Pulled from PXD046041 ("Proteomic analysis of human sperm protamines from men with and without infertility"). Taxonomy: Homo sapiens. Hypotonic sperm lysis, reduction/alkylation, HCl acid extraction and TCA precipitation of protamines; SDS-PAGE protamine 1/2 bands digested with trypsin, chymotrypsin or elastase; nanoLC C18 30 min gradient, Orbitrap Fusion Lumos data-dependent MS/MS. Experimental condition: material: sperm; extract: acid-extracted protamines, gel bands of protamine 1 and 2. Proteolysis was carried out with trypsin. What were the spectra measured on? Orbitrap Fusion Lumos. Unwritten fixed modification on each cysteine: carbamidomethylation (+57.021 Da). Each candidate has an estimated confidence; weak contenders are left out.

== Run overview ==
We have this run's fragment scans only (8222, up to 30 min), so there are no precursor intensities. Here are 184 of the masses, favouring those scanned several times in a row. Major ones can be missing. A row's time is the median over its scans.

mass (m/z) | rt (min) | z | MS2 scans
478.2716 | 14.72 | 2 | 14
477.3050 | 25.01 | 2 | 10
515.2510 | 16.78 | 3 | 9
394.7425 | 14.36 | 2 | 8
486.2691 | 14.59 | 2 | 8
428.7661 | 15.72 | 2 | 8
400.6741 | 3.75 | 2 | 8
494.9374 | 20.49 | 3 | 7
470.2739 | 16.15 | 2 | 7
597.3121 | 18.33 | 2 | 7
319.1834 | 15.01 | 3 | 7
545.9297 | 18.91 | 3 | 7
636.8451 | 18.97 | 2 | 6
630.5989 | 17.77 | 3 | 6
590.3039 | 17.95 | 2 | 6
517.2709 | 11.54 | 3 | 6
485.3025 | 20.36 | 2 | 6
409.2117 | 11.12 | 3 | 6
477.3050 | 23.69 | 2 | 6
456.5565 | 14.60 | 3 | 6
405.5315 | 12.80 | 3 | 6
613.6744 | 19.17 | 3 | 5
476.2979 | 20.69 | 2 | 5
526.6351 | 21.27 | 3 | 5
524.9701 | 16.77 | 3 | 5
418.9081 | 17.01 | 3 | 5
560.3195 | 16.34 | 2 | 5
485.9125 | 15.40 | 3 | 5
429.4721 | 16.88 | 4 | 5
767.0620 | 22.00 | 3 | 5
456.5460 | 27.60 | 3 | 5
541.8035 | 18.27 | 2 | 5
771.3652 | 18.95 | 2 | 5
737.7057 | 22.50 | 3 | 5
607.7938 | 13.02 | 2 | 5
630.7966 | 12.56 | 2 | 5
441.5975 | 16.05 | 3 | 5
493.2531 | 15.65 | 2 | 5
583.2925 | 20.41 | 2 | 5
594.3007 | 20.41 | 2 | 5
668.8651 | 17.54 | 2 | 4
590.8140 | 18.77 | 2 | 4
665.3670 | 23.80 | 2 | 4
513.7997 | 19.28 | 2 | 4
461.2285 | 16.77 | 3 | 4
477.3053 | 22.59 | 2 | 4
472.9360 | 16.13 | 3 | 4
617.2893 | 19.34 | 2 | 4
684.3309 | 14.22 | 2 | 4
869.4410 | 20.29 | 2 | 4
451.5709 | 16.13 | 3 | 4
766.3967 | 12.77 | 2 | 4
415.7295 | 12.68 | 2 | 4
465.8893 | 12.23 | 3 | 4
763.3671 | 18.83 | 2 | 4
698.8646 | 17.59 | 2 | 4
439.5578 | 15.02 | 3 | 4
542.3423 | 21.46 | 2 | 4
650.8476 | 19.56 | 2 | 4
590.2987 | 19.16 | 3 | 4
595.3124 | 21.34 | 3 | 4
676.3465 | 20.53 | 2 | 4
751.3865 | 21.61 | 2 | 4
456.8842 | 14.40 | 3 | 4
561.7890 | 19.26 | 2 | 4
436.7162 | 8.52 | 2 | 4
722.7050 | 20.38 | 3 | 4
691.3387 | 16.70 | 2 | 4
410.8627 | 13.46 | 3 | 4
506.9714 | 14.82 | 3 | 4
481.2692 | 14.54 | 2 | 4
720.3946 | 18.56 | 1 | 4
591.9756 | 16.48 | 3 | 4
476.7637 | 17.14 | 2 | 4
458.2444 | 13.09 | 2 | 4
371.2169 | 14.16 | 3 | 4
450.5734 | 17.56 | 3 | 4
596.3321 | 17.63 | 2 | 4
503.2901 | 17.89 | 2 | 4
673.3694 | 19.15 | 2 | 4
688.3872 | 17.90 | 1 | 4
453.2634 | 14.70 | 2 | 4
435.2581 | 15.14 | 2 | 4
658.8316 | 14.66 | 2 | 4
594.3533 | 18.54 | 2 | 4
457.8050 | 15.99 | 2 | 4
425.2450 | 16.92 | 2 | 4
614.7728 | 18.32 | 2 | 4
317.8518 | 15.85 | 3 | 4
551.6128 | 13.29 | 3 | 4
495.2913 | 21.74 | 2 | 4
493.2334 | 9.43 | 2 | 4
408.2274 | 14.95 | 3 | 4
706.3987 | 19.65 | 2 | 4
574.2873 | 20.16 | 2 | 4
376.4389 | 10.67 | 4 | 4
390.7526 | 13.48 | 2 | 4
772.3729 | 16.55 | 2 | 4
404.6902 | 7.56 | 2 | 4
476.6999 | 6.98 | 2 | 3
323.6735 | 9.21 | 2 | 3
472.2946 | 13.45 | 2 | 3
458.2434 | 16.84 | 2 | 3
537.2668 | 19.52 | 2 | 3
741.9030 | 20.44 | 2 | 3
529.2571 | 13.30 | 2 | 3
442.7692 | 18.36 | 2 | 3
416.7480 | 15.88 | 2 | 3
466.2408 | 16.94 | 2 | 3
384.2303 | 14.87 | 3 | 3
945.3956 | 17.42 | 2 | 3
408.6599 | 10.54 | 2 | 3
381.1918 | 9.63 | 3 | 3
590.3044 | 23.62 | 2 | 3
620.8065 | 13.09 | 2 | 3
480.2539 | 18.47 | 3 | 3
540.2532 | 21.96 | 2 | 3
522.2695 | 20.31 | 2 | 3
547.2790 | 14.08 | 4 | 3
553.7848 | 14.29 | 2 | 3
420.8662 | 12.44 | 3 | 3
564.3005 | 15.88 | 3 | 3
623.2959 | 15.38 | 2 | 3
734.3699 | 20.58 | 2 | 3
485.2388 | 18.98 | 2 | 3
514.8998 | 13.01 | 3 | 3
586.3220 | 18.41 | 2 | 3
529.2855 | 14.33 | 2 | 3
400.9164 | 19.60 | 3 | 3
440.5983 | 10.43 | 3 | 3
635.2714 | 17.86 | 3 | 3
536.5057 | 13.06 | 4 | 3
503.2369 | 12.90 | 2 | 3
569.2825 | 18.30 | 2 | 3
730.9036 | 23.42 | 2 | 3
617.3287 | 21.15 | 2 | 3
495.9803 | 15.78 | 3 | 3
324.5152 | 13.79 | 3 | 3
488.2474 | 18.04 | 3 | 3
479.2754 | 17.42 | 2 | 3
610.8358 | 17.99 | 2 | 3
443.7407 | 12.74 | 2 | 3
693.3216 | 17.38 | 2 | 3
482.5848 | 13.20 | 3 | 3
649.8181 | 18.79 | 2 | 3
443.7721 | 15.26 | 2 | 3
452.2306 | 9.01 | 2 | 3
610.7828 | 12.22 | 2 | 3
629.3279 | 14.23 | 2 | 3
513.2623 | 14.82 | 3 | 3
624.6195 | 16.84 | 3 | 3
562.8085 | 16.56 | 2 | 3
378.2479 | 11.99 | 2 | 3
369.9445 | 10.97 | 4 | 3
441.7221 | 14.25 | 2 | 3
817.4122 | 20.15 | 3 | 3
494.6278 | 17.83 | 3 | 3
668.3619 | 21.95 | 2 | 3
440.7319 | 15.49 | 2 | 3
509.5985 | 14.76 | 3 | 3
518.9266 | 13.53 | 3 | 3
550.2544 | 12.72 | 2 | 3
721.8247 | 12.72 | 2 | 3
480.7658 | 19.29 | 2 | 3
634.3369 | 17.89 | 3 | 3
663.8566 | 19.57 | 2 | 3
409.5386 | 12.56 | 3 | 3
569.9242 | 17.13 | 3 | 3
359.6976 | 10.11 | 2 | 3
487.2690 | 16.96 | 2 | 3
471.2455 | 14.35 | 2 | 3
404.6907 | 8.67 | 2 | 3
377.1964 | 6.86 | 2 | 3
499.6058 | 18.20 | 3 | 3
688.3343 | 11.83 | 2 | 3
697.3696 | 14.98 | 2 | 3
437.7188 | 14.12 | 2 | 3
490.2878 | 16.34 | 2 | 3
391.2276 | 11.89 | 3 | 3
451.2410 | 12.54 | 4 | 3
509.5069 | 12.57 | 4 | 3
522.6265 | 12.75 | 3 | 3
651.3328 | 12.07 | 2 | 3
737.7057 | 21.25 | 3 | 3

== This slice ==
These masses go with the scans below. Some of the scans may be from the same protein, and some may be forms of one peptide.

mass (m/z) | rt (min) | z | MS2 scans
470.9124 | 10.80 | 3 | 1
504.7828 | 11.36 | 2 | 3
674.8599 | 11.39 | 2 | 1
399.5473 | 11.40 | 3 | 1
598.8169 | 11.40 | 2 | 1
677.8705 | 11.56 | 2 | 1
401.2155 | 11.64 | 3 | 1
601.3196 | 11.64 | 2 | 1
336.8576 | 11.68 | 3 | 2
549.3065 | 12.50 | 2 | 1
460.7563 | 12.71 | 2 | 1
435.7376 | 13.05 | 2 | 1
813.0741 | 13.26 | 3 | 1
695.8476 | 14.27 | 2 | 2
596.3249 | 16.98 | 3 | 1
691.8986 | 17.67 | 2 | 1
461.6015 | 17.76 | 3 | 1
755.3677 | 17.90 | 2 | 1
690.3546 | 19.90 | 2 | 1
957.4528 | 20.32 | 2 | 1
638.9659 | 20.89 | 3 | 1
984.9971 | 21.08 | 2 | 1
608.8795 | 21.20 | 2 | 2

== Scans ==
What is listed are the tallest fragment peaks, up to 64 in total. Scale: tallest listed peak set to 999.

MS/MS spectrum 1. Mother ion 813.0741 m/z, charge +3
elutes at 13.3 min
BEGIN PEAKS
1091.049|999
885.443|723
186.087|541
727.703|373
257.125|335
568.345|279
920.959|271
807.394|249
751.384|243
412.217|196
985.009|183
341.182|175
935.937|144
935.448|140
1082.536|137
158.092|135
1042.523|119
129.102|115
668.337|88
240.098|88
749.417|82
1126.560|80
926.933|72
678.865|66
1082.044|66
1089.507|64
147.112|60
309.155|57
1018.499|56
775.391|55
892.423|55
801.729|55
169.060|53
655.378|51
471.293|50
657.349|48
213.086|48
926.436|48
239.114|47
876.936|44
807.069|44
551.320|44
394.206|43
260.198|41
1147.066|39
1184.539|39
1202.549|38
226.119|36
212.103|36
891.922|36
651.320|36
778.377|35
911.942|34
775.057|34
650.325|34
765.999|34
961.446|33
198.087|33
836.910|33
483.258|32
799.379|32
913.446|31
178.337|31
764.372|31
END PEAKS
Assigned peaks: 147.112 [y1 +K], 260.198 [y2 +L], 471.293 [y4 +PN], 568.345 [y5 +P], 655.378 [y6 +S], 678.865 [y13²⁺], 836.910 [y17²⁺], 885.443 [y18²⁺ +P], 920.959 [y19²⁺ +A], 985.009 [y20²⁺ +K], 1042.523 [y21²⁺ +D], 1091.049 [y22²⁺ +P], 727.703 [y22³⁺], 1126.560 [y23²⁺ +A], 751.384 [y23³⁺], 775.057 [y24³⁺ +A], 186.087 [b2 +NA], 257.125 [b3 +A], 668.337 [b7], 891.922 [b19²⁺], 1089.507 [b23²⁺], 129.102 [y1-H2O], 551.320 [y5-NH3], 876.936 [y18-NH3²⁺], 1082.044 [y22-H2O²⁺], 1082.536 [y22-NH3²⁺], 169.060 [b2-NH3], 239.114 [b3-H2O], 240.098 [b3-NH3], 650.325 [b7-H2O], 892.423 [b10-NH3], 926.436 [b20-H2O²⁺], 926.933 [b20-NH3²⁺], 158.092 [a2], 807.069 [parent-H2O³⁺], 807.394 [parent-NH3³⁺], 212.103 [internal PN], 213.086 [internal PD], 226.119 [internal APG], 309.155 [internal PPN], 341.182 [internal PDK], 412.217 [internal APDK], 775.391 [y24³⁺ iso1]
Peptide: NAAPDKAPGSGDRVSGSSQSPPNLK
Reliability: almost certain
Not ruled out: none close
Protein: A-kinase anchor protein 3 (AKAP3, O75969)

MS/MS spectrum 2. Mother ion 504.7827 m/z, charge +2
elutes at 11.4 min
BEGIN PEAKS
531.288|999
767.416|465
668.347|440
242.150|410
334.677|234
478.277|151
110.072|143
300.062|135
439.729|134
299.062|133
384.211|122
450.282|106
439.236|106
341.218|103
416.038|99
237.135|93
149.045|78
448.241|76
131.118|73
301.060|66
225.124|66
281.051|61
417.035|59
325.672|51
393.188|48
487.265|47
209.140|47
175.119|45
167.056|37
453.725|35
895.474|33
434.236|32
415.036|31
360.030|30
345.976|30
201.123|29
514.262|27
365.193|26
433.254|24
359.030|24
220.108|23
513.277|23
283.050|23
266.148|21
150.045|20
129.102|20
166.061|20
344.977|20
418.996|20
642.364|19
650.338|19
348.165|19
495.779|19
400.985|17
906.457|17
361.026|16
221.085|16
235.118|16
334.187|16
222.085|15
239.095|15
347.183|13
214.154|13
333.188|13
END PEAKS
Assigned peaks: 175.119 [y1 +R], 333.188 [y3 +AS], 434.236 [y4 +T], 531.288 [y5 +P], 266.148 [y5²⁺], 668.347 [y6 +H], 334.677 [y6²⁺], 767.416 [y7 +V], 384.211 [y7²⁺], 895.474 [y8 +Q], 448.241 [y8²⁺], 242.150 [b2 +IQ], 341.218 [b3 +V], 478.277 [b4 +H], 513.277 [y5-H2O], 514.262 [y5-NH3], 650.338 [y6-H2O], 325.672 [y6-H2O²⁺], 439.236 [y8-H2O²⁺], 439.729 [y8-NH3²⁺], 225.124 [b2-NH3], 214.154 [a2], 450.282 [a4], 495.779 [parent-H2O²⁺], 209.140 [internal VH-CO], 235.118 [internal HP], 237.135 [internal VH], 334.187 [internal VHP], 365.193 [internal QVH], 110.072 [imm H]
Peptide: IQVHPTASR
Reliability: almost certain
Not ruled out: none close
Protein: IQ domain-containing protein N (IQCN, Q9H0B3)

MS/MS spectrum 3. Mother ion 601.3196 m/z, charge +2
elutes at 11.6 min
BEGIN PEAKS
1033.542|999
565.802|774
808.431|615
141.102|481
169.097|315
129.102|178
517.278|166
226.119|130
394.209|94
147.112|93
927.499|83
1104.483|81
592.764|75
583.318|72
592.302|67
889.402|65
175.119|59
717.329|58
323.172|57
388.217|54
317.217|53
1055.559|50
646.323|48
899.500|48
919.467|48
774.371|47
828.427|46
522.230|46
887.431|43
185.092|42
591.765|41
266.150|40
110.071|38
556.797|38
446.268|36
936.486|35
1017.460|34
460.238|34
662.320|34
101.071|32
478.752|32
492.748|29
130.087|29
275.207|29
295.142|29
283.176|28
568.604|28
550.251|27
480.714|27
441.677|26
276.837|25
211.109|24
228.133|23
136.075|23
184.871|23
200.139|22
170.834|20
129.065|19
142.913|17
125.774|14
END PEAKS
Assigned peaks: 147.112 [y1 +K], 317.217 [y3 +GL], 583.318 [y5 +HE], 808.431 [y7 +PQ], 936.486 [y8 +Q], 1033.542 [y9 +P], 517.278 [y9²⁺], 565.802 [y10²⁺ +P], 169.097 [b2 +AP], 266.150 [b3 +P], 394.209 [b4 +Q], 129.102 [y1-H2O], 130.087 [y1-NH3], 919.467 [y8-NH3], 460.238 [y8-NH3²⁺], 556.797 [y10-H2O²⁺], 141.102 [a2], 226.119 [internal PQ], 323.172 [internal PPQ], 717.329 [internal PQPQHE], 101.071 [imm Q], 110.071 [imm H]
Peptide: APPQPQHEGLK
Reliability: almost certain
Not ruled out: none close
Protein: IQ domain-containing protein N (IQCN, Q9H0B3)

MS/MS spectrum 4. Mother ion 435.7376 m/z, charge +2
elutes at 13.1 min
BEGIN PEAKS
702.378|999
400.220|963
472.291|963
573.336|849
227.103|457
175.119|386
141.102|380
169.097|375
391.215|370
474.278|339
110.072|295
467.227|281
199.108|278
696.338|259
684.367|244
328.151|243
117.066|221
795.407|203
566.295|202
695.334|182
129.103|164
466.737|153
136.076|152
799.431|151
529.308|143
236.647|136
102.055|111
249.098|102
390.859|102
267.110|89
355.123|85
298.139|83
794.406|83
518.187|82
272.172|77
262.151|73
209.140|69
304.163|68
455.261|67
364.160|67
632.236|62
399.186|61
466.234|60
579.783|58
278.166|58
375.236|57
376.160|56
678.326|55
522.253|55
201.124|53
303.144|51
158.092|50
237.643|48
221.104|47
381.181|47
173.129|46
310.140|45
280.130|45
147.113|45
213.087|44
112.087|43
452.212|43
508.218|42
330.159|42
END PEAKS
Assigned peaks: 175.119 [y1 +R], 262.151 [y2 +S], 375.236 [y3 +L], 472.291 [y4 +P], 236.647 [y4²⁺], 573.336 [y5 +T], 702.378 [y6 +E], 799.431 [y7 +P], 400.220 [y7²⁺], 169.097 [b2 +AP], 298.139 [b3 +E], 399.186 [b4 +T], 158.092 [y1-NH3], 455.261 [y4-NH3], 278.166 [y5-H2O²⁺], 684.367 [y6-H2O], 391.215 [y7-H2O²⁺], 280.130 [b3-H2O], 381.181 [b4-H2O], 141.102 [a2], 173.129 [internal LS-CO], 199.108 [internal TP], 201.124 [internal LS], 227.103 [internal PE], 310.140 [internal PET-H2O], 328.151 [internal PET], 102.055 [imm E], 112.087 [imm R-NH3]
Peptide: APETPLSR
Reliability: almost certain
Not ruled out: none close
Protein: IQ domain-containing protein N (IQCN, Q9H0B3)

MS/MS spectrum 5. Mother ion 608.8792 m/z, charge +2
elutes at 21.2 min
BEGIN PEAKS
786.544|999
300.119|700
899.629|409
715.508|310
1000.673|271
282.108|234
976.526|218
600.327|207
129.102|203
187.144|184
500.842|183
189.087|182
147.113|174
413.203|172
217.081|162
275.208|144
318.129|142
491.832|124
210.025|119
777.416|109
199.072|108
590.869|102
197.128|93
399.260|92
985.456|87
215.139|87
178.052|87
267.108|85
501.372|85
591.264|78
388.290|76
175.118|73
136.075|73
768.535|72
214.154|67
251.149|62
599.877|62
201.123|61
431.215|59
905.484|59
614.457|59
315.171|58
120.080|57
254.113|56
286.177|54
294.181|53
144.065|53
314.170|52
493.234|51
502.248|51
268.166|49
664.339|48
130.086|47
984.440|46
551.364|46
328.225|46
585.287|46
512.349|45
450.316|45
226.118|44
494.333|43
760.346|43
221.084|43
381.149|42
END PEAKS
Assigned peaks: 147.113 [y1 +K], 275.208 [y2 +K], 388.290 [y3 +L], 501.372 [y4 +L], 614.457 [y5 +I], 715.508 [y6 +T], 786.544 [y7 +A], 899.629 [y8 +I], 450.316 [y8²⁺], 1000.673 [y9 +T], 500.842 [y9²⁺], 551.364 [y10²⁺ +T], 217.081 [b2 +DT], 318.129 [b3 +T], 431.215 [b4 +I], 502.248 [b5 +A], 129.102 [y1-H2O], 130.086 [y1-NH3], 768.535 [y7-H2O], 491.832 [y9-H2O²⁺], 199.072 [b2-H2O], 300.119 [b3-H2O], 413.203 [b4-H2O], 585.287 [b6-H2O], 189.087 [a2], 599.877 [parent-H2O²⁺], 187.144 [internal TI-CO], 197.128 [internal TI-H2O], 215.139 [internal TI], 268.166 [internal TIA-H2O], 286.177 [internal TIA], 328.225 [internal TIL], 399.260 [internal IATI]
Peptide: DTTIATILLKK
Reliability: almost certain
Not ruled out: none close
Protein: A-kinase anchor protein 3 (AKAP3, O75969)

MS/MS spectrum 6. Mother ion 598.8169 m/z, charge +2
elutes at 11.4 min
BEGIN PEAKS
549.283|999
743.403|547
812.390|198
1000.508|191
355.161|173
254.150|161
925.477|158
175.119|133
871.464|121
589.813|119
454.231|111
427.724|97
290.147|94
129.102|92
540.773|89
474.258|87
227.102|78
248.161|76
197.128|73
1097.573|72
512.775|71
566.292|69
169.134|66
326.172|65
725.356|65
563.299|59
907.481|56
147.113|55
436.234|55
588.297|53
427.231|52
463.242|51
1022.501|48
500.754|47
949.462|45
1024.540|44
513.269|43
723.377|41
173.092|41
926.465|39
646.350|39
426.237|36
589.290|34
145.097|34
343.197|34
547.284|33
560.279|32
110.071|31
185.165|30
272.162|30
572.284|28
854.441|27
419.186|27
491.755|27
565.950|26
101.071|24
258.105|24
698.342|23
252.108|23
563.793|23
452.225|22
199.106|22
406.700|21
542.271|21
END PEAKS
Assigned peaks: 175.119 [y1 +R], 290.147 [y2 +D], 419.186 [y3 +E], 547.284 [y4 +K], 646.350 [y5 +V], 743.403 [y6 +P], 871.464 [y7 +Q], 436.234 [y7²⁺], 1000.508 [y8 +E], 500.754 [y8²⁺], 1097.573 [y9 +P], 549.283 [y9²⁺], 197.128 [b2 +VP], 326.172 [b3 +E], 454.231 [b4 +Q], 907.481 [b8], 1022.501 [b9 +D], 854.441 [y7-NH3], 427.231 [y7-H2O²⁺], 427.724 [y7-NH3²⁺], 491.755 [y8-H2O²⁺], 540.773 [y9-NH3²⁺], 169.134 [a2], 426.237 [a4], 589.813 [parent-H2O²⁺], 199.106 [internal PE-CO], 227.102 [internal PE], 355.161 [internal PEQ], 101.071 [imm Q]
Peptide: VPEQPVKEDR
Reliability: almost certain
Not ruled out: none close
Protein: A-kinase anchor protein 3 (AKAP3, O75969)

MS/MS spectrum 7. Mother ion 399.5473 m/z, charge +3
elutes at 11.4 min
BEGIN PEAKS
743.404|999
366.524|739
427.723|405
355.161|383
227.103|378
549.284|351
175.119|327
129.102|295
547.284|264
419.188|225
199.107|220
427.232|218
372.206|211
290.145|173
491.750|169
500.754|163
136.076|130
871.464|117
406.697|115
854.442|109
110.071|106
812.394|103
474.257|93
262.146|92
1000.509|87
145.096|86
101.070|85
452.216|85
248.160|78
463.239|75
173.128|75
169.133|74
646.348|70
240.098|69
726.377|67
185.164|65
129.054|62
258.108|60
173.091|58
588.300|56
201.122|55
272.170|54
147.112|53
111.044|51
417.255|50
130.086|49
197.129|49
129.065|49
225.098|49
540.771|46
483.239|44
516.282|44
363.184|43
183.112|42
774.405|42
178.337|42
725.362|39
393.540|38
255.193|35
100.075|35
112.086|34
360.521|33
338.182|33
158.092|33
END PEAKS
Same neutral mass as scan 6, in a different charge state and at about the same time. Shared peaks include that scan's y3, y4, y5, y6, y7, y8, y8²⁺ and y9²⁺.
Assigned peaks: 175.119 [y1 +R], 290.145 [y2 +D], 419.188 [y3 +E], 547.284 [y4 +K], 646.348 [y5 +V], 743.404 [y6 +P], 372.206 [y6²⁺], 871.464 [y7 +Q], 1000.509 [y8 +E], 500.754 [y8²⁺], 549.284 [y9²⁺ +P], 366.524 [y9³⁺], 197.129 [b2 +VP], 158.092 [y1-NH3], 726.377 [y6-NH3], 854.442 [y7-NH3], 427.232 [y7-H2O²⁺], 427.723 [y7-NH3²⁺], 491.750 [y8-H2O²⁺], 540.771 [y9-NH3²⁺], 169.133 [a2], 393.540 [parent-H2O³⁺], 199.107 [internal PE-CO], 227.103 [internal PE], 240.098 [internal EQ-H2O], 258.108 [internal EQ], 355.161 [internal PEQ], 452.216 [internal PEQP], 101.070 [imm Q], 112.086 [imm R-NH3]
Peptide: VPEQPVKEDR
Reliability: almost certain
Not ruled out: none close
Protein: A-kinase anchor protein 3 (AKAP3, O75969)

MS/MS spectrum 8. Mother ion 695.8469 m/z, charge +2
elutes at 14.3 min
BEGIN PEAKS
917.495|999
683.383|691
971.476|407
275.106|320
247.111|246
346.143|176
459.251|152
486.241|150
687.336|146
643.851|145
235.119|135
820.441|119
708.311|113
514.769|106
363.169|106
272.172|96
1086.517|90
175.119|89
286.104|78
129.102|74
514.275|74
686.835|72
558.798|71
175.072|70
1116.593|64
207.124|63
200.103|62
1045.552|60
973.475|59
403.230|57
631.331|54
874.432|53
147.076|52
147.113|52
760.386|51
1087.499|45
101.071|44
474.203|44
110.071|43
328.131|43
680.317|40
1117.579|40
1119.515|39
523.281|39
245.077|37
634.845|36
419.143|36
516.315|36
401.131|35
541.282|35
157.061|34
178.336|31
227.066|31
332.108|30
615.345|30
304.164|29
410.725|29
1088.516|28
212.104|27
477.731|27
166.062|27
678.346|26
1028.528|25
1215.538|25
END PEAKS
Assigned peaks: no ion series assigned
Peptide: none found

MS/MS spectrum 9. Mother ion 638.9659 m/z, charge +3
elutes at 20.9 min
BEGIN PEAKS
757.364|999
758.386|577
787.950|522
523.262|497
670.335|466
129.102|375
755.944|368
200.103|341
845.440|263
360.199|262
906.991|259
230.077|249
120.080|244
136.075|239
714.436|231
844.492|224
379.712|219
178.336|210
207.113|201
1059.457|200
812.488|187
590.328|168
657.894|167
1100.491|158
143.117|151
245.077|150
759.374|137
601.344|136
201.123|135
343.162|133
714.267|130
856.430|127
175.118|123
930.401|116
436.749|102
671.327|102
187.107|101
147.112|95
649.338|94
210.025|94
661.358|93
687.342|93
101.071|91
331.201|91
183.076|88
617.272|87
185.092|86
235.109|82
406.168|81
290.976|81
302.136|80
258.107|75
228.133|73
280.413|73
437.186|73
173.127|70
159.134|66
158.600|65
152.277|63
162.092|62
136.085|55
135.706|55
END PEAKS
Assigned peaks: 175.118 [y1 +R], 360.199 [y3 +AN], 523.262 [y4 +Y], 670.335 [y5 +F], 757.364 [y6 +S], 856.430 [y7 +V], 1100.491 [y9 +DE], 200.103 [b2 +AQ], 1059.457 [b11], 183.076 [b2-NH3], 230.077 [internal GN[Deamidated]G], 302.136 [internal SVD], 343.162 [internal LGN[Deamidated]G], 101.071 [imm Q], 120.080 [imm F], 136.075 [imm Y]
Peptide: AQLGN[Deamidated]GSSVDEVSFYANR
Reliability: highly likely
Not ruled out: none close
Protein: A-kinase anchor protein 3 (AKAP3, O75969)

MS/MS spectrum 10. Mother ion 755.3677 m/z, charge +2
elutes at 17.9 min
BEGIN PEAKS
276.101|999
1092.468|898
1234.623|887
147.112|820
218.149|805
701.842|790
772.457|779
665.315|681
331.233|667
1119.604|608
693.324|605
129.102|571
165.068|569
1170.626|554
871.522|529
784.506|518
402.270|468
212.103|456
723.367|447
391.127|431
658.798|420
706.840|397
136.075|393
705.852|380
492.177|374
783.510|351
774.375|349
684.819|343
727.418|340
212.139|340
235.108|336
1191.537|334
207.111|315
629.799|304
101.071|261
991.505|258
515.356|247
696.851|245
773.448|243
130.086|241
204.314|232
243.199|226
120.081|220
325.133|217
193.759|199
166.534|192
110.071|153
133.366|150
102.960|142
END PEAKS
Assigned peaks: 147.112 [y1 +K], 218.149 [y2 +A], 331.233 [y3 +L], 402.270 [y4 +A], 515.356 [y5 +L], 772.457 [y7 +QE], 871.522 [y8 +V], 1119.604 [y10 +TM[Oxidation]], 1234.623 [y11 +D], 276.101 [b2 +M[Oxidation]Q], 391.127 [b3 +D], 492.177 [b4 +T], 129.102 [y1-H2O], 130.086 [y1-NH3], 1170.626 [y11-CH4SO], 212.103 [b2-CH4SO], 723.367 [parent-CH4SO²⁺], 101.071 [imm Q]
Peptide: M[Oxidation]QDTM[Oxidation]VQELALAK
Reliability: almost certain
Not ruled out: none close
Protein: Cilia- and flagella-associated protein 141 (CFAP141, Q5VU69)

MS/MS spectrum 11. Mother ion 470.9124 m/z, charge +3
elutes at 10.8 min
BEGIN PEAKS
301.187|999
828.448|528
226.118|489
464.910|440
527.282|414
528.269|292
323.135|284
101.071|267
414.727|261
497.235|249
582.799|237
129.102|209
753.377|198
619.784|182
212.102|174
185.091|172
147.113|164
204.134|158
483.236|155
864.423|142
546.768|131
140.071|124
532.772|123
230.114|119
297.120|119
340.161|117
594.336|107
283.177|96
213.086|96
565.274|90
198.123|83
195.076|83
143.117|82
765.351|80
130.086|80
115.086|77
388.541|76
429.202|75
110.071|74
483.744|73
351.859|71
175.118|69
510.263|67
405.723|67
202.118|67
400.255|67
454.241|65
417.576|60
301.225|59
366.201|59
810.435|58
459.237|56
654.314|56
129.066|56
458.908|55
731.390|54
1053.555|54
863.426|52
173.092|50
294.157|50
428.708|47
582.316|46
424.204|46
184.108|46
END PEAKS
Assigned peaks: 147.113 [y1 +K], 204.134 [y2 +G], 301.187 [y3 +P], 400.255 [y4 +V], 594.336 [y6 +GH], 731.390 [y7 +H], 366.201 [y7²⁺], 828.448 [y8 +P], 414.727 [y8²⁺], 1053.555 [y10 +PQ], 527.282 [y10²⁺], 351.859 [y10³⁺], 230.114 [b2 +QT], 129.102 [y1-H2O], 130.086 [y1-NH3], 283.177 [y3-H2O], 582.799 [y11-NH3²⁺], 212.102 [b2-H2O], 213.086 [b2-NH3], 340.161 [b3-H2O], 565.274 [b5-H2O], 428.708 [b8-H2O²⁺], 429.202 [b8-NH3²⁺], 497.235 [b9-H2O²⁺], 546.768 [b10-H2O²⁺], 101.071 [a1], 202.118 [a2], 464.910 [parent-H2O³⁺], 198.123 [internal QP-CO], 226.118 [internal QP], 294.157 [internal GHV], 528.269 [internal PHGHV], 654.314 [internal PQPHGH], 110.071 [imm H]
Peptide: QTQPQPHGHVPGK
Reliability: almost certain
Not ruled out: none close
Protein: IQ domain-containing protein N (IQCN, Q9H0B3)

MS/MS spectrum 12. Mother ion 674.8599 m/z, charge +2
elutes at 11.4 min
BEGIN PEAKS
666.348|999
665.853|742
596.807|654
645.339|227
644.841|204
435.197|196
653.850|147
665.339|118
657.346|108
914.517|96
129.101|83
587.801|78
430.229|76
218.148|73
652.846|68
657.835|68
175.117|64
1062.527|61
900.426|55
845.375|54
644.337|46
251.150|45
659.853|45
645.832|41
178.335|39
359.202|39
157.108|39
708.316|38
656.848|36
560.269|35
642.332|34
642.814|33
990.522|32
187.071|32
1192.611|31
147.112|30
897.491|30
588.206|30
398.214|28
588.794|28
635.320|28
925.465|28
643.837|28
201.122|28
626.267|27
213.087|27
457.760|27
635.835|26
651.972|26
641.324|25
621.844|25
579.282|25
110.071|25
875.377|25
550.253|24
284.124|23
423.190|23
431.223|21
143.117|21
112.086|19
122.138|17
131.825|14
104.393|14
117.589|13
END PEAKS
Assigned peaks: 175.117 [y1 +R], 359.202 [y3 +PS], 914.517 [y8], 457.760 [y8²⁺], 1192.611 [y10 +YD], 596.807 [y10²⁺], 435.197 [b3 +RYD], 990.522 [b8], 587.801 [b10²⁺ +PS], 157.108 [y1-H2O], 897.491 [y8-NH3], 579.282 [b10-NH3²⁺], 665.853 [parent-H2O²⁺], 666.348 [parent-NH3²⁺], 201.122 [internal VT], 112.086 [imm R-NH3]
Peptide: RYDQAVTRPSR
Reliability: about even
Not ruled out: none close
Protein: IQ domain-containing protein N (IQCN, Q9H0B3), if the peptide is right

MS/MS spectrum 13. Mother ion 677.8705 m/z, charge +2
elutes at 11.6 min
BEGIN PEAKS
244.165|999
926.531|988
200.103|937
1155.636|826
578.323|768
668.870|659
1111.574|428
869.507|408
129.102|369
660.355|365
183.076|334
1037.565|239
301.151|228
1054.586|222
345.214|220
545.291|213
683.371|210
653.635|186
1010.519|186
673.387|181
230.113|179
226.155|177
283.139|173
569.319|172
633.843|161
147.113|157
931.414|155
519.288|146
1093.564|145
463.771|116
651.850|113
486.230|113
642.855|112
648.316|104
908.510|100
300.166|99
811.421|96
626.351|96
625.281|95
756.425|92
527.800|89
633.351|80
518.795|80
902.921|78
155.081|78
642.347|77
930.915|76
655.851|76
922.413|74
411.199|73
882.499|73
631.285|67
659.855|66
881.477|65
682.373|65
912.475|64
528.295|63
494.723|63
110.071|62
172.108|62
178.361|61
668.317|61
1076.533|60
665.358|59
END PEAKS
Assigned peaks: 147.113 [y1 +K], 244.165 [y2 +P], 345.214 [y3 +T], 545.291 [y5 +AE], 673.387 [y6 +K], 869.507 [y8 +PV], 926.531 [y9 +G], 463.771 [y9²⁺], 1054.586 [y10 +Q], 527.800 [y10²⁺], 1155.636 [y11 +T], 578.323 [y11²⁺], 642.347 [y12²⁺ +Q], 200.103 [b2 +AQ], 301.151 [b3 +T], 486.230 [b5 +QG], 881.477 [b9], 1010.519 [b10 +E], 1111.574 [b11 +T], 129.102 [y1-H2O], 226.155 [y2-H2O], 908.510 [y9-H2O], 1037.565 [y10-NH3], 518.795 [y10-H2O²⁺], 519.288 [y10-NH3²⁺], 569.319 [y11-H2O²⁺], 633.351 [y12-H2O²⁺], 633.843 [y12-NH3²⁺], 183.076 [b2-NH3], 283.139 [b3-H2O], 411.199 [b4-H2O], 1093.564 [b11-H2O], 172.108 [a2], 668.870 [parent-H2O²⁺], 155.081 [internal GP], 230.113 [internal QT], 626.351 [internal PVKAET], 642.855 [y12²⁺ iso1]
Peptide: AQTQGPVKAETPK
Reliability: almost certain
Not ruled out: none close
Protein: IQ domain-containing protein N (IQCN, Q9H0B3)

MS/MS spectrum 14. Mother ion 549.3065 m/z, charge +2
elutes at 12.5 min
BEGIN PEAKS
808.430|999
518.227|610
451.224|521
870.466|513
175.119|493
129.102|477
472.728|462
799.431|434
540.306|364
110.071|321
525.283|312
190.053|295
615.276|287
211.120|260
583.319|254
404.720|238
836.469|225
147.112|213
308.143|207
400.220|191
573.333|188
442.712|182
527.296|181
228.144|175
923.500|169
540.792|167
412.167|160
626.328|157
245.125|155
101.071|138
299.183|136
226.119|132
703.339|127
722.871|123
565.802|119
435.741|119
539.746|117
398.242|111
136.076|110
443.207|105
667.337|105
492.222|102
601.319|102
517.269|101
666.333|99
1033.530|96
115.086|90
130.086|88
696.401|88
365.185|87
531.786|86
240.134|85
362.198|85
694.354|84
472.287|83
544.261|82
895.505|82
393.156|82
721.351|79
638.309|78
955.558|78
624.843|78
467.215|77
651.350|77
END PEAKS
Against scan 4, this peptide measures about 227.14 Da heavier. Recurring here: scan 4's y1, y4, y5, y7 and y7²⁺. Moved by the same mass: scan 4's b3 to 525.283 (b5 here), b4 to 626.328 (b6 here).
Assigned peaks: 175.119 [y1 +R], 472.287 [y4 +PLS], 573.333 [y5 +T], 799.431 [y7 +PE], 400.220 [y7²⁺], 870.466 [y8 +A], 435.741 [y8²⁺], 228.144 [b2 +AR], 299.183 [b3 +A], 525.283 [b5 +PE], 626.328 [b6 +T], 362.198 [b7²⁺ +P], 836.469 [b8 +L], 923.500 [b9 +S], 245.125 [y2-NH3], 211.120 [b2-NH3], 895.505 [a9], 540.306 [parent-H2O²⁺], 540.792 [parent-NH3²⁺]
Peptide: ARAPETPLSR
Reliability: almost certain
Not ruled out: none close
Protein: IQ domain-containing protein N (IQCN, Q9H0B3)

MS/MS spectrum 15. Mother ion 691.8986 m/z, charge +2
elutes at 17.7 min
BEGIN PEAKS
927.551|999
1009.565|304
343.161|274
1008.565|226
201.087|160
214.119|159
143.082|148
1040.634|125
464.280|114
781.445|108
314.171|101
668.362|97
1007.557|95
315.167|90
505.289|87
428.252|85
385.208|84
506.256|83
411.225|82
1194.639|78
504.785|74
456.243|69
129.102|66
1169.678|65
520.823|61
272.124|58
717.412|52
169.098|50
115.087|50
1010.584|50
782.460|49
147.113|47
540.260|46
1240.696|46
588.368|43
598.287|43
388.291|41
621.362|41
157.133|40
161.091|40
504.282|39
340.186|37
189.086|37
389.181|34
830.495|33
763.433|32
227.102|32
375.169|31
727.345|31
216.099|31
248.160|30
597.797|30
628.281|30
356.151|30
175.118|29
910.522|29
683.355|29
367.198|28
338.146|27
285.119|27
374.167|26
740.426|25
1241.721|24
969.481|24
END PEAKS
Assigned peaks: 147.113 [y1 +K], 388.291 [y3 +KI], 588.368 [y5 +AE], 717.412 [y6 +E], 830.495 [y7 +L], 927.551 [y8 +P], 464.280 [y8²⁺], 1040.634 [y9 +L], 520.823 [y9²⁺], 1169.678 [y10 +E], 143.082 [b2 +AA], 214.119 [b3 +A], 343.161 [b4 +E], 456.243 [b5 +L], 129.102 [y1-H2O], 910.522 [y8-NH3], 115.087 [a2], 315.167 [a4], 428.252 [a5], 201.087 [internal AE], 272.124 [internal AAE], 314.171 [internal AEL], 340.186 [internal ELP], 385.208 [internal AAEL], 411.225 [internal AELP], 668.362 [internal PLEAEK]
Peptide: AAAELPLEAEKIK
Reliability: almost certain
Not ruled out: none close
Protein: IQ domain-containing protein N (IQCN, Q9H0B3)

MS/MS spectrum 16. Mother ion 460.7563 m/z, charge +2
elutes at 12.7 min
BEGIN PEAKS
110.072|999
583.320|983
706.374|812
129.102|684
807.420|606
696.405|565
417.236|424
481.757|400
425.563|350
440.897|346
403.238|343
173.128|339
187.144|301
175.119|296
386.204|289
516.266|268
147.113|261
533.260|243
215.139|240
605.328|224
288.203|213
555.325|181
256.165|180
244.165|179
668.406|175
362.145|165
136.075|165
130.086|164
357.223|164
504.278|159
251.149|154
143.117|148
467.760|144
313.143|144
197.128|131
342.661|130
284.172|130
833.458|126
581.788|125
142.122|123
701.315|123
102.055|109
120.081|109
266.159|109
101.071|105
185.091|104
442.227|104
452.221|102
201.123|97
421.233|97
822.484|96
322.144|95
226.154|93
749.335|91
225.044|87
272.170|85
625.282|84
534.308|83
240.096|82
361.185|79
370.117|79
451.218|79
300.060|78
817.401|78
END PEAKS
Assigned peaks: 175.119 [y1 +R], 288.203 [y2 +I], 504.278 [y4 +SE], 605.328 [y5 +T], 706.374 [y6 +T], 807.420 [y7 +T], 215.139 [b2 +IT], 417.236 [b4 +TT], 197.128 [b2-H2O], 187.144 [a2], 102.055 [imm E]
Peptide: ITTTSEIR
Reliability: almost certain
Not ruled out: none close
Protein: Isoform 7 of Septin-4 (SEPTIN4, O43236-7) (or a close relative)

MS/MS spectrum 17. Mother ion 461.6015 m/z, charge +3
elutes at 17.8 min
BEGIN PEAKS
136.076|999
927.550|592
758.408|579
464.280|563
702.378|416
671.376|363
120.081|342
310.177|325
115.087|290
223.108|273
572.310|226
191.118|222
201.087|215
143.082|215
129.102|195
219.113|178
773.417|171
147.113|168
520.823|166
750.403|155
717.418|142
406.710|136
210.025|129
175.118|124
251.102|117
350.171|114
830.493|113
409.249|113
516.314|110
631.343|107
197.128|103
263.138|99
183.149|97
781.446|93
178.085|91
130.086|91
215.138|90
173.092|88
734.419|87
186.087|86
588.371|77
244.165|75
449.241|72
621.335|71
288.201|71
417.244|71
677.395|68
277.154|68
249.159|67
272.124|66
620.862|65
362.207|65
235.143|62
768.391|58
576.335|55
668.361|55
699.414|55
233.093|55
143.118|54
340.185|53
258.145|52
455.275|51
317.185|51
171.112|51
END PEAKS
Same neutral mass as scan 15, in a different charge state and at about the same time. Recurring here: that scan's b2, y1, y5, y6, y7, y8, y8²⁺ and y9²⁺.
Assigned peaks: 147.113 [y1 +K], 588.371 [y5], 717.418 [y6 +E], 830.493 [y7 +L], 927.550 [y8 +P], 464.280 [y8²⁺], 520.823 [y9²⁺ +L], 620.862 [y11²⁺ +AE], 143.082 [b2 +AA], 129.102 [y1-H2O], 130.086 [y1-NH3], 455.275 [y8-H2O²⁺], 576.335 [y10-H2O²⁺], 115.087 [a2], 272.124 [internal AAE], 340.185 [internal ELP], 668.361 [internal PLEAEK]
Peptide: AAAELPLEAEKIK
Reliability: almost certain
Not ruled out: none close
Protein: IQ domain-containing protein N (IQCN, Q9H0B3)

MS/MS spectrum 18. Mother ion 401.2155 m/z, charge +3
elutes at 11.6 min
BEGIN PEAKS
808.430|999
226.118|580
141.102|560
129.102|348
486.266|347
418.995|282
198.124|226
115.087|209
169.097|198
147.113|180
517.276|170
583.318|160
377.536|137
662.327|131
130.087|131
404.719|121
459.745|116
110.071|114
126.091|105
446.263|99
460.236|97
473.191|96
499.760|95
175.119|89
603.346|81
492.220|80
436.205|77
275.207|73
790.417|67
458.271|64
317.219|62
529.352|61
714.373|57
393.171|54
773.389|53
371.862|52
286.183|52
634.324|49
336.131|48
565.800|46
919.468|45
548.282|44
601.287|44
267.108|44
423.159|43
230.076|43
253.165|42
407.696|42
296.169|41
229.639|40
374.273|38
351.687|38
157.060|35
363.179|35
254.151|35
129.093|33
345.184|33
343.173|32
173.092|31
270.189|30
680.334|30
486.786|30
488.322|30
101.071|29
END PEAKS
The same neutral mass as scan 3, at another charge and at about the same time. Recurring here: that scan's b2, y1, y3, y5, y7, y9²⁺ and y10²⁺.
Assigned peaks: 147.113 [y1 +K], 317.219 [y3 +GL], 446.263 [y4 +E], 583.318 [y5 +H], 808.430 [y7 +PQ], 404.719 [y7²⁺], 517.276 [y9²⁺ +PQ], 345.184 [y9³⁺], 565.800 [y10²⁺ +P], 377.536 [y10³⁺], 169.097 [b2 +AP], 129.102 [y1-H2O], 130.087 [y1-NH3], 790.417 [y7-H2O], 919.468 [y8-NH3], 459.745 [y8-H2O²⁺], 460.236 [y8-NH3²⁺], 141.102 [a2], 198.124 [internal PQ-CO], 226.118 [internal PQ], 267.108 [internal HE], 363.179 [internal PQH], 492.220 [internal PQHE], 548.282 [internal PPQPQ], 662.327 [internal PQHEGL], 101.071 [imm Q], 110.071 [imm H]
Peptide: APPQPQHEGLK
Reliability: almost certain
Not ruled out: none close
Protein: IQ domain-containing protein N (IQCN, Q9H0B3)
Looks chimeric with: LRSEIDNVKK, 3+, precursor 401.23. Ions: 275.207 [y2], 486.266 [b4], 488.322 [y4], 603.346 [y5], 714.373 [b6]

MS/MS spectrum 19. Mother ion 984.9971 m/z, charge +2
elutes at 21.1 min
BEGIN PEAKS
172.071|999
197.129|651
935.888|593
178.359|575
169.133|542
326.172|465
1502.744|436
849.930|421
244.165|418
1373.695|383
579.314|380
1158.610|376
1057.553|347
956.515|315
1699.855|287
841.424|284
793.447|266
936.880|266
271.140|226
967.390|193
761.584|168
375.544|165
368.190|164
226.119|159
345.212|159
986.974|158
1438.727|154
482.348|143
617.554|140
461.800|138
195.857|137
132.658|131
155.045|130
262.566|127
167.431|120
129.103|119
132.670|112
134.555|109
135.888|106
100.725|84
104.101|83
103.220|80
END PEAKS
Assigned peaks: 244.165 [y2 +PK], 345.212 [y3 +T], 579.314 [y5 +SF], 793.447 [y7 +TI], 956.515 [y8 +Y], 1057.553 [y9 +T], 1158.610 [y10 +T], 1373.695 [y12 +SQ], 1502.744 [y13 +E], 849.930 [y15²⁺ +PV], 172.071 [b2 +GN], 271.140 [b3 +V], 368.190 [b4 +P], 129.103 [y1-H2O], 841.424 [y15-NH3²⁺], 155.045 [b2-NH3], 169.133 [internal VP-CO], 197.129 [internal VP], 326.172 [internal PVE]
Peptide: GNVPVESQTTYTISFTPK
Reliability: almost certain
Not ruled out: none close
Protein: Stabilizer of axonemal microtubules 1 (SAXO1, Q8IYX7)

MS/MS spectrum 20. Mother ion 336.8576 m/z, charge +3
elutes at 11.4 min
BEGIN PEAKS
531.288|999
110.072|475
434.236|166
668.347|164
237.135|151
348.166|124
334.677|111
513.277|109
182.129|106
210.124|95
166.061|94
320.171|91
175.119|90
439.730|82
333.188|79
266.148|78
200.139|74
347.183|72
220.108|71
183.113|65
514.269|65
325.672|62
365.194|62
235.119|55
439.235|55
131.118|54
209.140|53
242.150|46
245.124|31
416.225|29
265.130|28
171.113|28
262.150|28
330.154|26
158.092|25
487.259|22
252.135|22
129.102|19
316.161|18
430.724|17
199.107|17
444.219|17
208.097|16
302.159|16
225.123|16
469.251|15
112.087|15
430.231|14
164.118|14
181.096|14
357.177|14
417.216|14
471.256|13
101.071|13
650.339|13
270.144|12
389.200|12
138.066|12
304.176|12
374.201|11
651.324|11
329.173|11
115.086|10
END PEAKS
Same neutral mass as scan 2, in a different charge state and at about the same time. Shared peaks include that scan's b2, y1, y3, y4, y5, y5²⁺, y6 and y6²⁺.
Assigned peaks: 175.119 [y1 +R], 262.150 [y2 +S], 333.188 [y3 +A], 434.236 [y4 +T], 531.288 [y5 +P], 266.148 [y5²⁺], 668.347 [y6 +H], 334.677 [y6²⁺], 242.150 [b2 +IQ], 158.092 [y1-NH3], 245.124 [y2-NH3], 316.161 [y3-NH3], 416.225 [y4-H2O], 513.277 [y5-H2O], 650.339 [y6-H2O], 651.324 [y6-NH3], 325.672 [y6-H2O²⁺], 439.235 [y8-H2O²⁺], 439.730 [y8-NH3²⁺], 225.123 [b2-NH3], 171.113 [internal PT-CO], 181.096 [internal PT-H2O], 199.107 [internal PT], 209.140 [internal VH-CO], 235.119 [internal HP], 237.135 [internal VH], 252.135 [internal PTA-H2O], 270.144 [internal PTA], 357.177 [internal PTAS], 365.194 [internal QVH], 101.071 [imm Q], 110.072 [imm H], 112.087 [imm R-NH3]
Peptide: IQVHPTASR
Reliability: almost certain
Not ruled out: none close
Protein: IQ domain-containing protein N (IQCN, Q9H0B3)

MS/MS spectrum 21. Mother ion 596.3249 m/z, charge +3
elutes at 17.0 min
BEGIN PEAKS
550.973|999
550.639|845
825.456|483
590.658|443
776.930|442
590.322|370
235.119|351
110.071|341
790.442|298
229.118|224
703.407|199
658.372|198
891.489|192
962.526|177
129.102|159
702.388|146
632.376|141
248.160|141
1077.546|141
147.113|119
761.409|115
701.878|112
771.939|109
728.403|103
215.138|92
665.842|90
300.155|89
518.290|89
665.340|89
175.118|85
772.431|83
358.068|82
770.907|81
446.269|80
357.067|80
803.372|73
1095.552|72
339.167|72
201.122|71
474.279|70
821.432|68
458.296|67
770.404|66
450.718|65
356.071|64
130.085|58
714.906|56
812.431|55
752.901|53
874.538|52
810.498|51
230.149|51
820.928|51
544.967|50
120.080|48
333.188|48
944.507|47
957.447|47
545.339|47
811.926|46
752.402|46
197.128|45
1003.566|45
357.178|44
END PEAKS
Assigned peaks: 147.113 [y1 +K], 248.160 [y2 +T], 458.296 [y4 +PL], 810.498 [y8], 728.403 [y13²⁺], 776.930 [y14²⁺ +P], 518.290 [y14³⁺], 825.456 [y15²⁺ +P], 550.639 [y15³⁺], 235.119 [b2 +HP], 665.340 [b12²⁺], 770.404 [b14²⁺ +PL], 820.928 [b15²⁺ +T], 129.102 [y1-H2O], 130.085 [y1-NH3], 230.149 [y2-H2O], 761.409 [b14-H2O²⁺], 811.926 [b15-H2O²⁺], 590.322 [parent-H2O³⁺], 110.071 [imm H], 550.973 [y15³⁺ iso1], 590.658 [parent-H2O³⁺ iso1], 665.842 [b12²⁺ iso1], 770.907 [b14²⁺ iso1], 812.431 [b15-H2O²⁺ iso1], 821.432 [b15²⁺ iso1]
Peptide: HPPCLSQ[Deamidated]RPLAAPLTK
Reliability: more likely than not
Not ruled out: none close
Protein: IQ domain-containing protein N (IQCN, Q9H0B3), if the peptide is right

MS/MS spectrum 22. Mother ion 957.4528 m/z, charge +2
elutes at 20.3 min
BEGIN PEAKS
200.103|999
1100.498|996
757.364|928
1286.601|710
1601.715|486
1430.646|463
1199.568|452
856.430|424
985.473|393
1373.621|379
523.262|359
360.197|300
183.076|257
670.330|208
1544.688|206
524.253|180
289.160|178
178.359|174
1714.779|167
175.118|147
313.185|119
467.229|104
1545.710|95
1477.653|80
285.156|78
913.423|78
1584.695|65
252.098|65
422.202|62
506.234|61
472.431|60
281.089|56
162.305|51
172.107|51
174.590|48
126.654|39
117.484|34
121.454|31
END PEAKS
Against scan 9, this peptide measures about 0.98 Da lighter. Recurring here: scan 9's b2, y1, y3, y4, y5, y6, y7 and y9.
Assigned peaks: 175.118 [y1 +R], 289.160 [y2 +N], 360.197 [y3 +A], 523.262 [y4 +Y], 670.330 [y5 +F], 757.364 [y6 +S], 856.430 [y7 +V], 985.473 [y8 +E], 1100.498 [y9 +D], 1199.568 [y10 +V], 1286.601 [y11 +S], 1373.621 [y12 +S], 1430.646 [y13 +G], 1544.688 [y14 +N], 1601.715 [y15 +G], 1714.779 [y16 +L], 200.103 [b2 +AQ], 313.185 [b3 +L], 506.234 [y4-NH3], 1584.695 [y15-NH3], 913.423 [y17-NH3²⁺], 183.076 [b2-NH3], 467.229 [b5-NH3], 524.253 [b6-NH3], 172.107 [a2], 285.156 [internal LGN]
Peptide: AQLGNGSSVDEVSFYANR
Reliability: almost certain
Not ruled out: none close
Protein: A-kinase anchor protein 3 (AKAP3, O75969)

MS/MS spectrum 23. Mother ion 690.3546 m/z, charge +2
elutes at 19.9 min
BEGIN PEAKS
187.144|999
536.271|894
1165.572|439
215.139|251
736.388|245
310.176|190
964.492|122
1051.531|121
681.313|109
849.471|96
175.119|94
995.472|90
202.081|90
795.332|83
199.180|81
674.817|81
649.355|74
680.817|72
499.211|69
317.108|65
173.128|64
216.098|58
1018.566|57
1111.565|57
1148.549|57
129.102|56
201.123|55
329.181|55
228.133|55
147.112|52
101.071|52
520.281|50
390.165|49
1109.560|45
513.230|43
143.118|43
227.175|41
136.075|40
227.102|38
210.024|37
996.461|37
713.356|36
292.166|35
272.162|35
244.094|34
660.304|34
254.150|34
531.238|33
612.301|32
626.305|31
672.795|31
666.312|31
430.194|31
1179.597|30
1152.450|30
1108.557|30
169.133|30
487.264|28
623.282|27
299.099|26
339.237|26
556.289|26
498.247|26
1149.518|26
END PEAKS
Assigned peaks: 147.112 [y1 +K], 310.176 [y2 +Y], 536.271 [y4 +PE], 649.355 [y5 +I], 736.388 [y6 +S], 849.471 [y7 +I], 964.492 [y8 +D], 1051.531 [y9 +S], 1165.572 [y10 +N], 215.139 [b2 +TI], 329.181 [b3 +N], 531.238 [b5 +SD], 129.102 [y1-H2O], 292.166 [y2-H2O], 1148.549 [y10-NH3], 513.230 [b5-H2O], 187.144 [a2], 173.128 [internal IS-CO], 201.123 [internal IS], 202.081 [internal NS], 227.102 [internal PE], 228.133 [internal IN], 299.099 [internal NSD-H2O], 317.108 [internal NSD], 390.165 [internal PEY], 430.194 [internal INSD], 136.075 [imm Y]
Peptide: TINSDISIPEYK
Reliability: almost certain
Not ruled out: none close
Protein: Mammaglobin-B (SCGB2A1, O75556)

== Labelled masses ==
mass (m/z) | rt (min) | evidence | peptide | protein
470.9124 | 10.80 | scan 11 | QTQPQPHGHVPGK | IQCN
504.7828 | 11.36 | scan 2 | IQVHPTASR | IQCN
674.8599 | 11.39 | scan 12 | RYDQAVTRPSR (uncertain) | IQCN, if the peptide is right
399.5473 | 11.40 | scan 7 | VPEQPVKEDR | AKAP3
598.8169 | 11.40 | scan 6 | VPEQPVKEDR | AKAP3
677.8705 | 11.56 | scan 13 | AQTQGPVKAETPK | IQCN
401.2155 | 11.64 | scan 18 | APPQPQHEGLK | IQCN
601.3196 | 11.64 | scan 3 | APPQPQHEGLK | IQCN
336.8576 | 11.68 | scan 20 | IQVHPTASR | IQCN
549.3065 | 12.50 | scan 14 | ARAPETPLSR | IQCN
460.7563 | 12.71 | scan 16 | ITTTSEIR | SEPTIN4 (or a close relative)
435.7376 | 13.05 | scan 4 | APETPLSR | IQCN
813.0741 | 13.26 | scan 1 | NAAPDKAPGSGDRVSGSSQSPPNLK | AKAP3
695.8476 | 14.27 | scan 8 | no label | -
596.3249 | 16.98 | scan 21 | HPPCLSQ[Deamidated]RPLAAPLTK (uncertain) | IQCN, if the peptide is right
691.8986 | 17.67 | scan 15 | AAAELPLEAEKIK | IQCN
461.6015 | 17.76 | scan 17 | AAAELPLEAEKIK | IQCN
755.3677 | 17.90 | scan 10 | M[Oxidation]QDTM[Oxidation]VQELALAK | CFAP141
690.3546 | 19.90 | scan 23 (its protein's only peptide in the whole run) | TINSDISIPEYK | SCGB2A1 (rests on one peptide)
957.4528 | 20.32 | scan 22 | AQLGNGSSVDEVSFYANR | AKAP3
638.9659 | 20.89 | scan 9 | AQLGN[Deamidated]GSSVDEVSFYANR | AKAP3
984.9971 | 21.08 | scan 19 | GNVPVESQTTYTISFTPK | SAXO1
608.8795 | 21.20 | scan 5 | DTTIATILLKK | AKAP3

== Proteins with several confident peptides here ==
- Scans 1, 5, 6, 7, 9 and 22: 4 peptides of A-kinase anchor protein 3 (AKAP3, O75969). These scans cover residues 113-130, 189-213, 310-320 and 617-626 of its 853 residues.
- Scans 2, 3, 4, 11, 13, 14, 15, 17, 18 and 20: 7 peptides of IQ domain-containing protein N (IQCN, Q9H0B3). These scans cover residues 50-60, 291-300, 312-324, 403-411, 595-607 and 803-815 of its 1180 residues. Scans 12 and 21 may belong here too.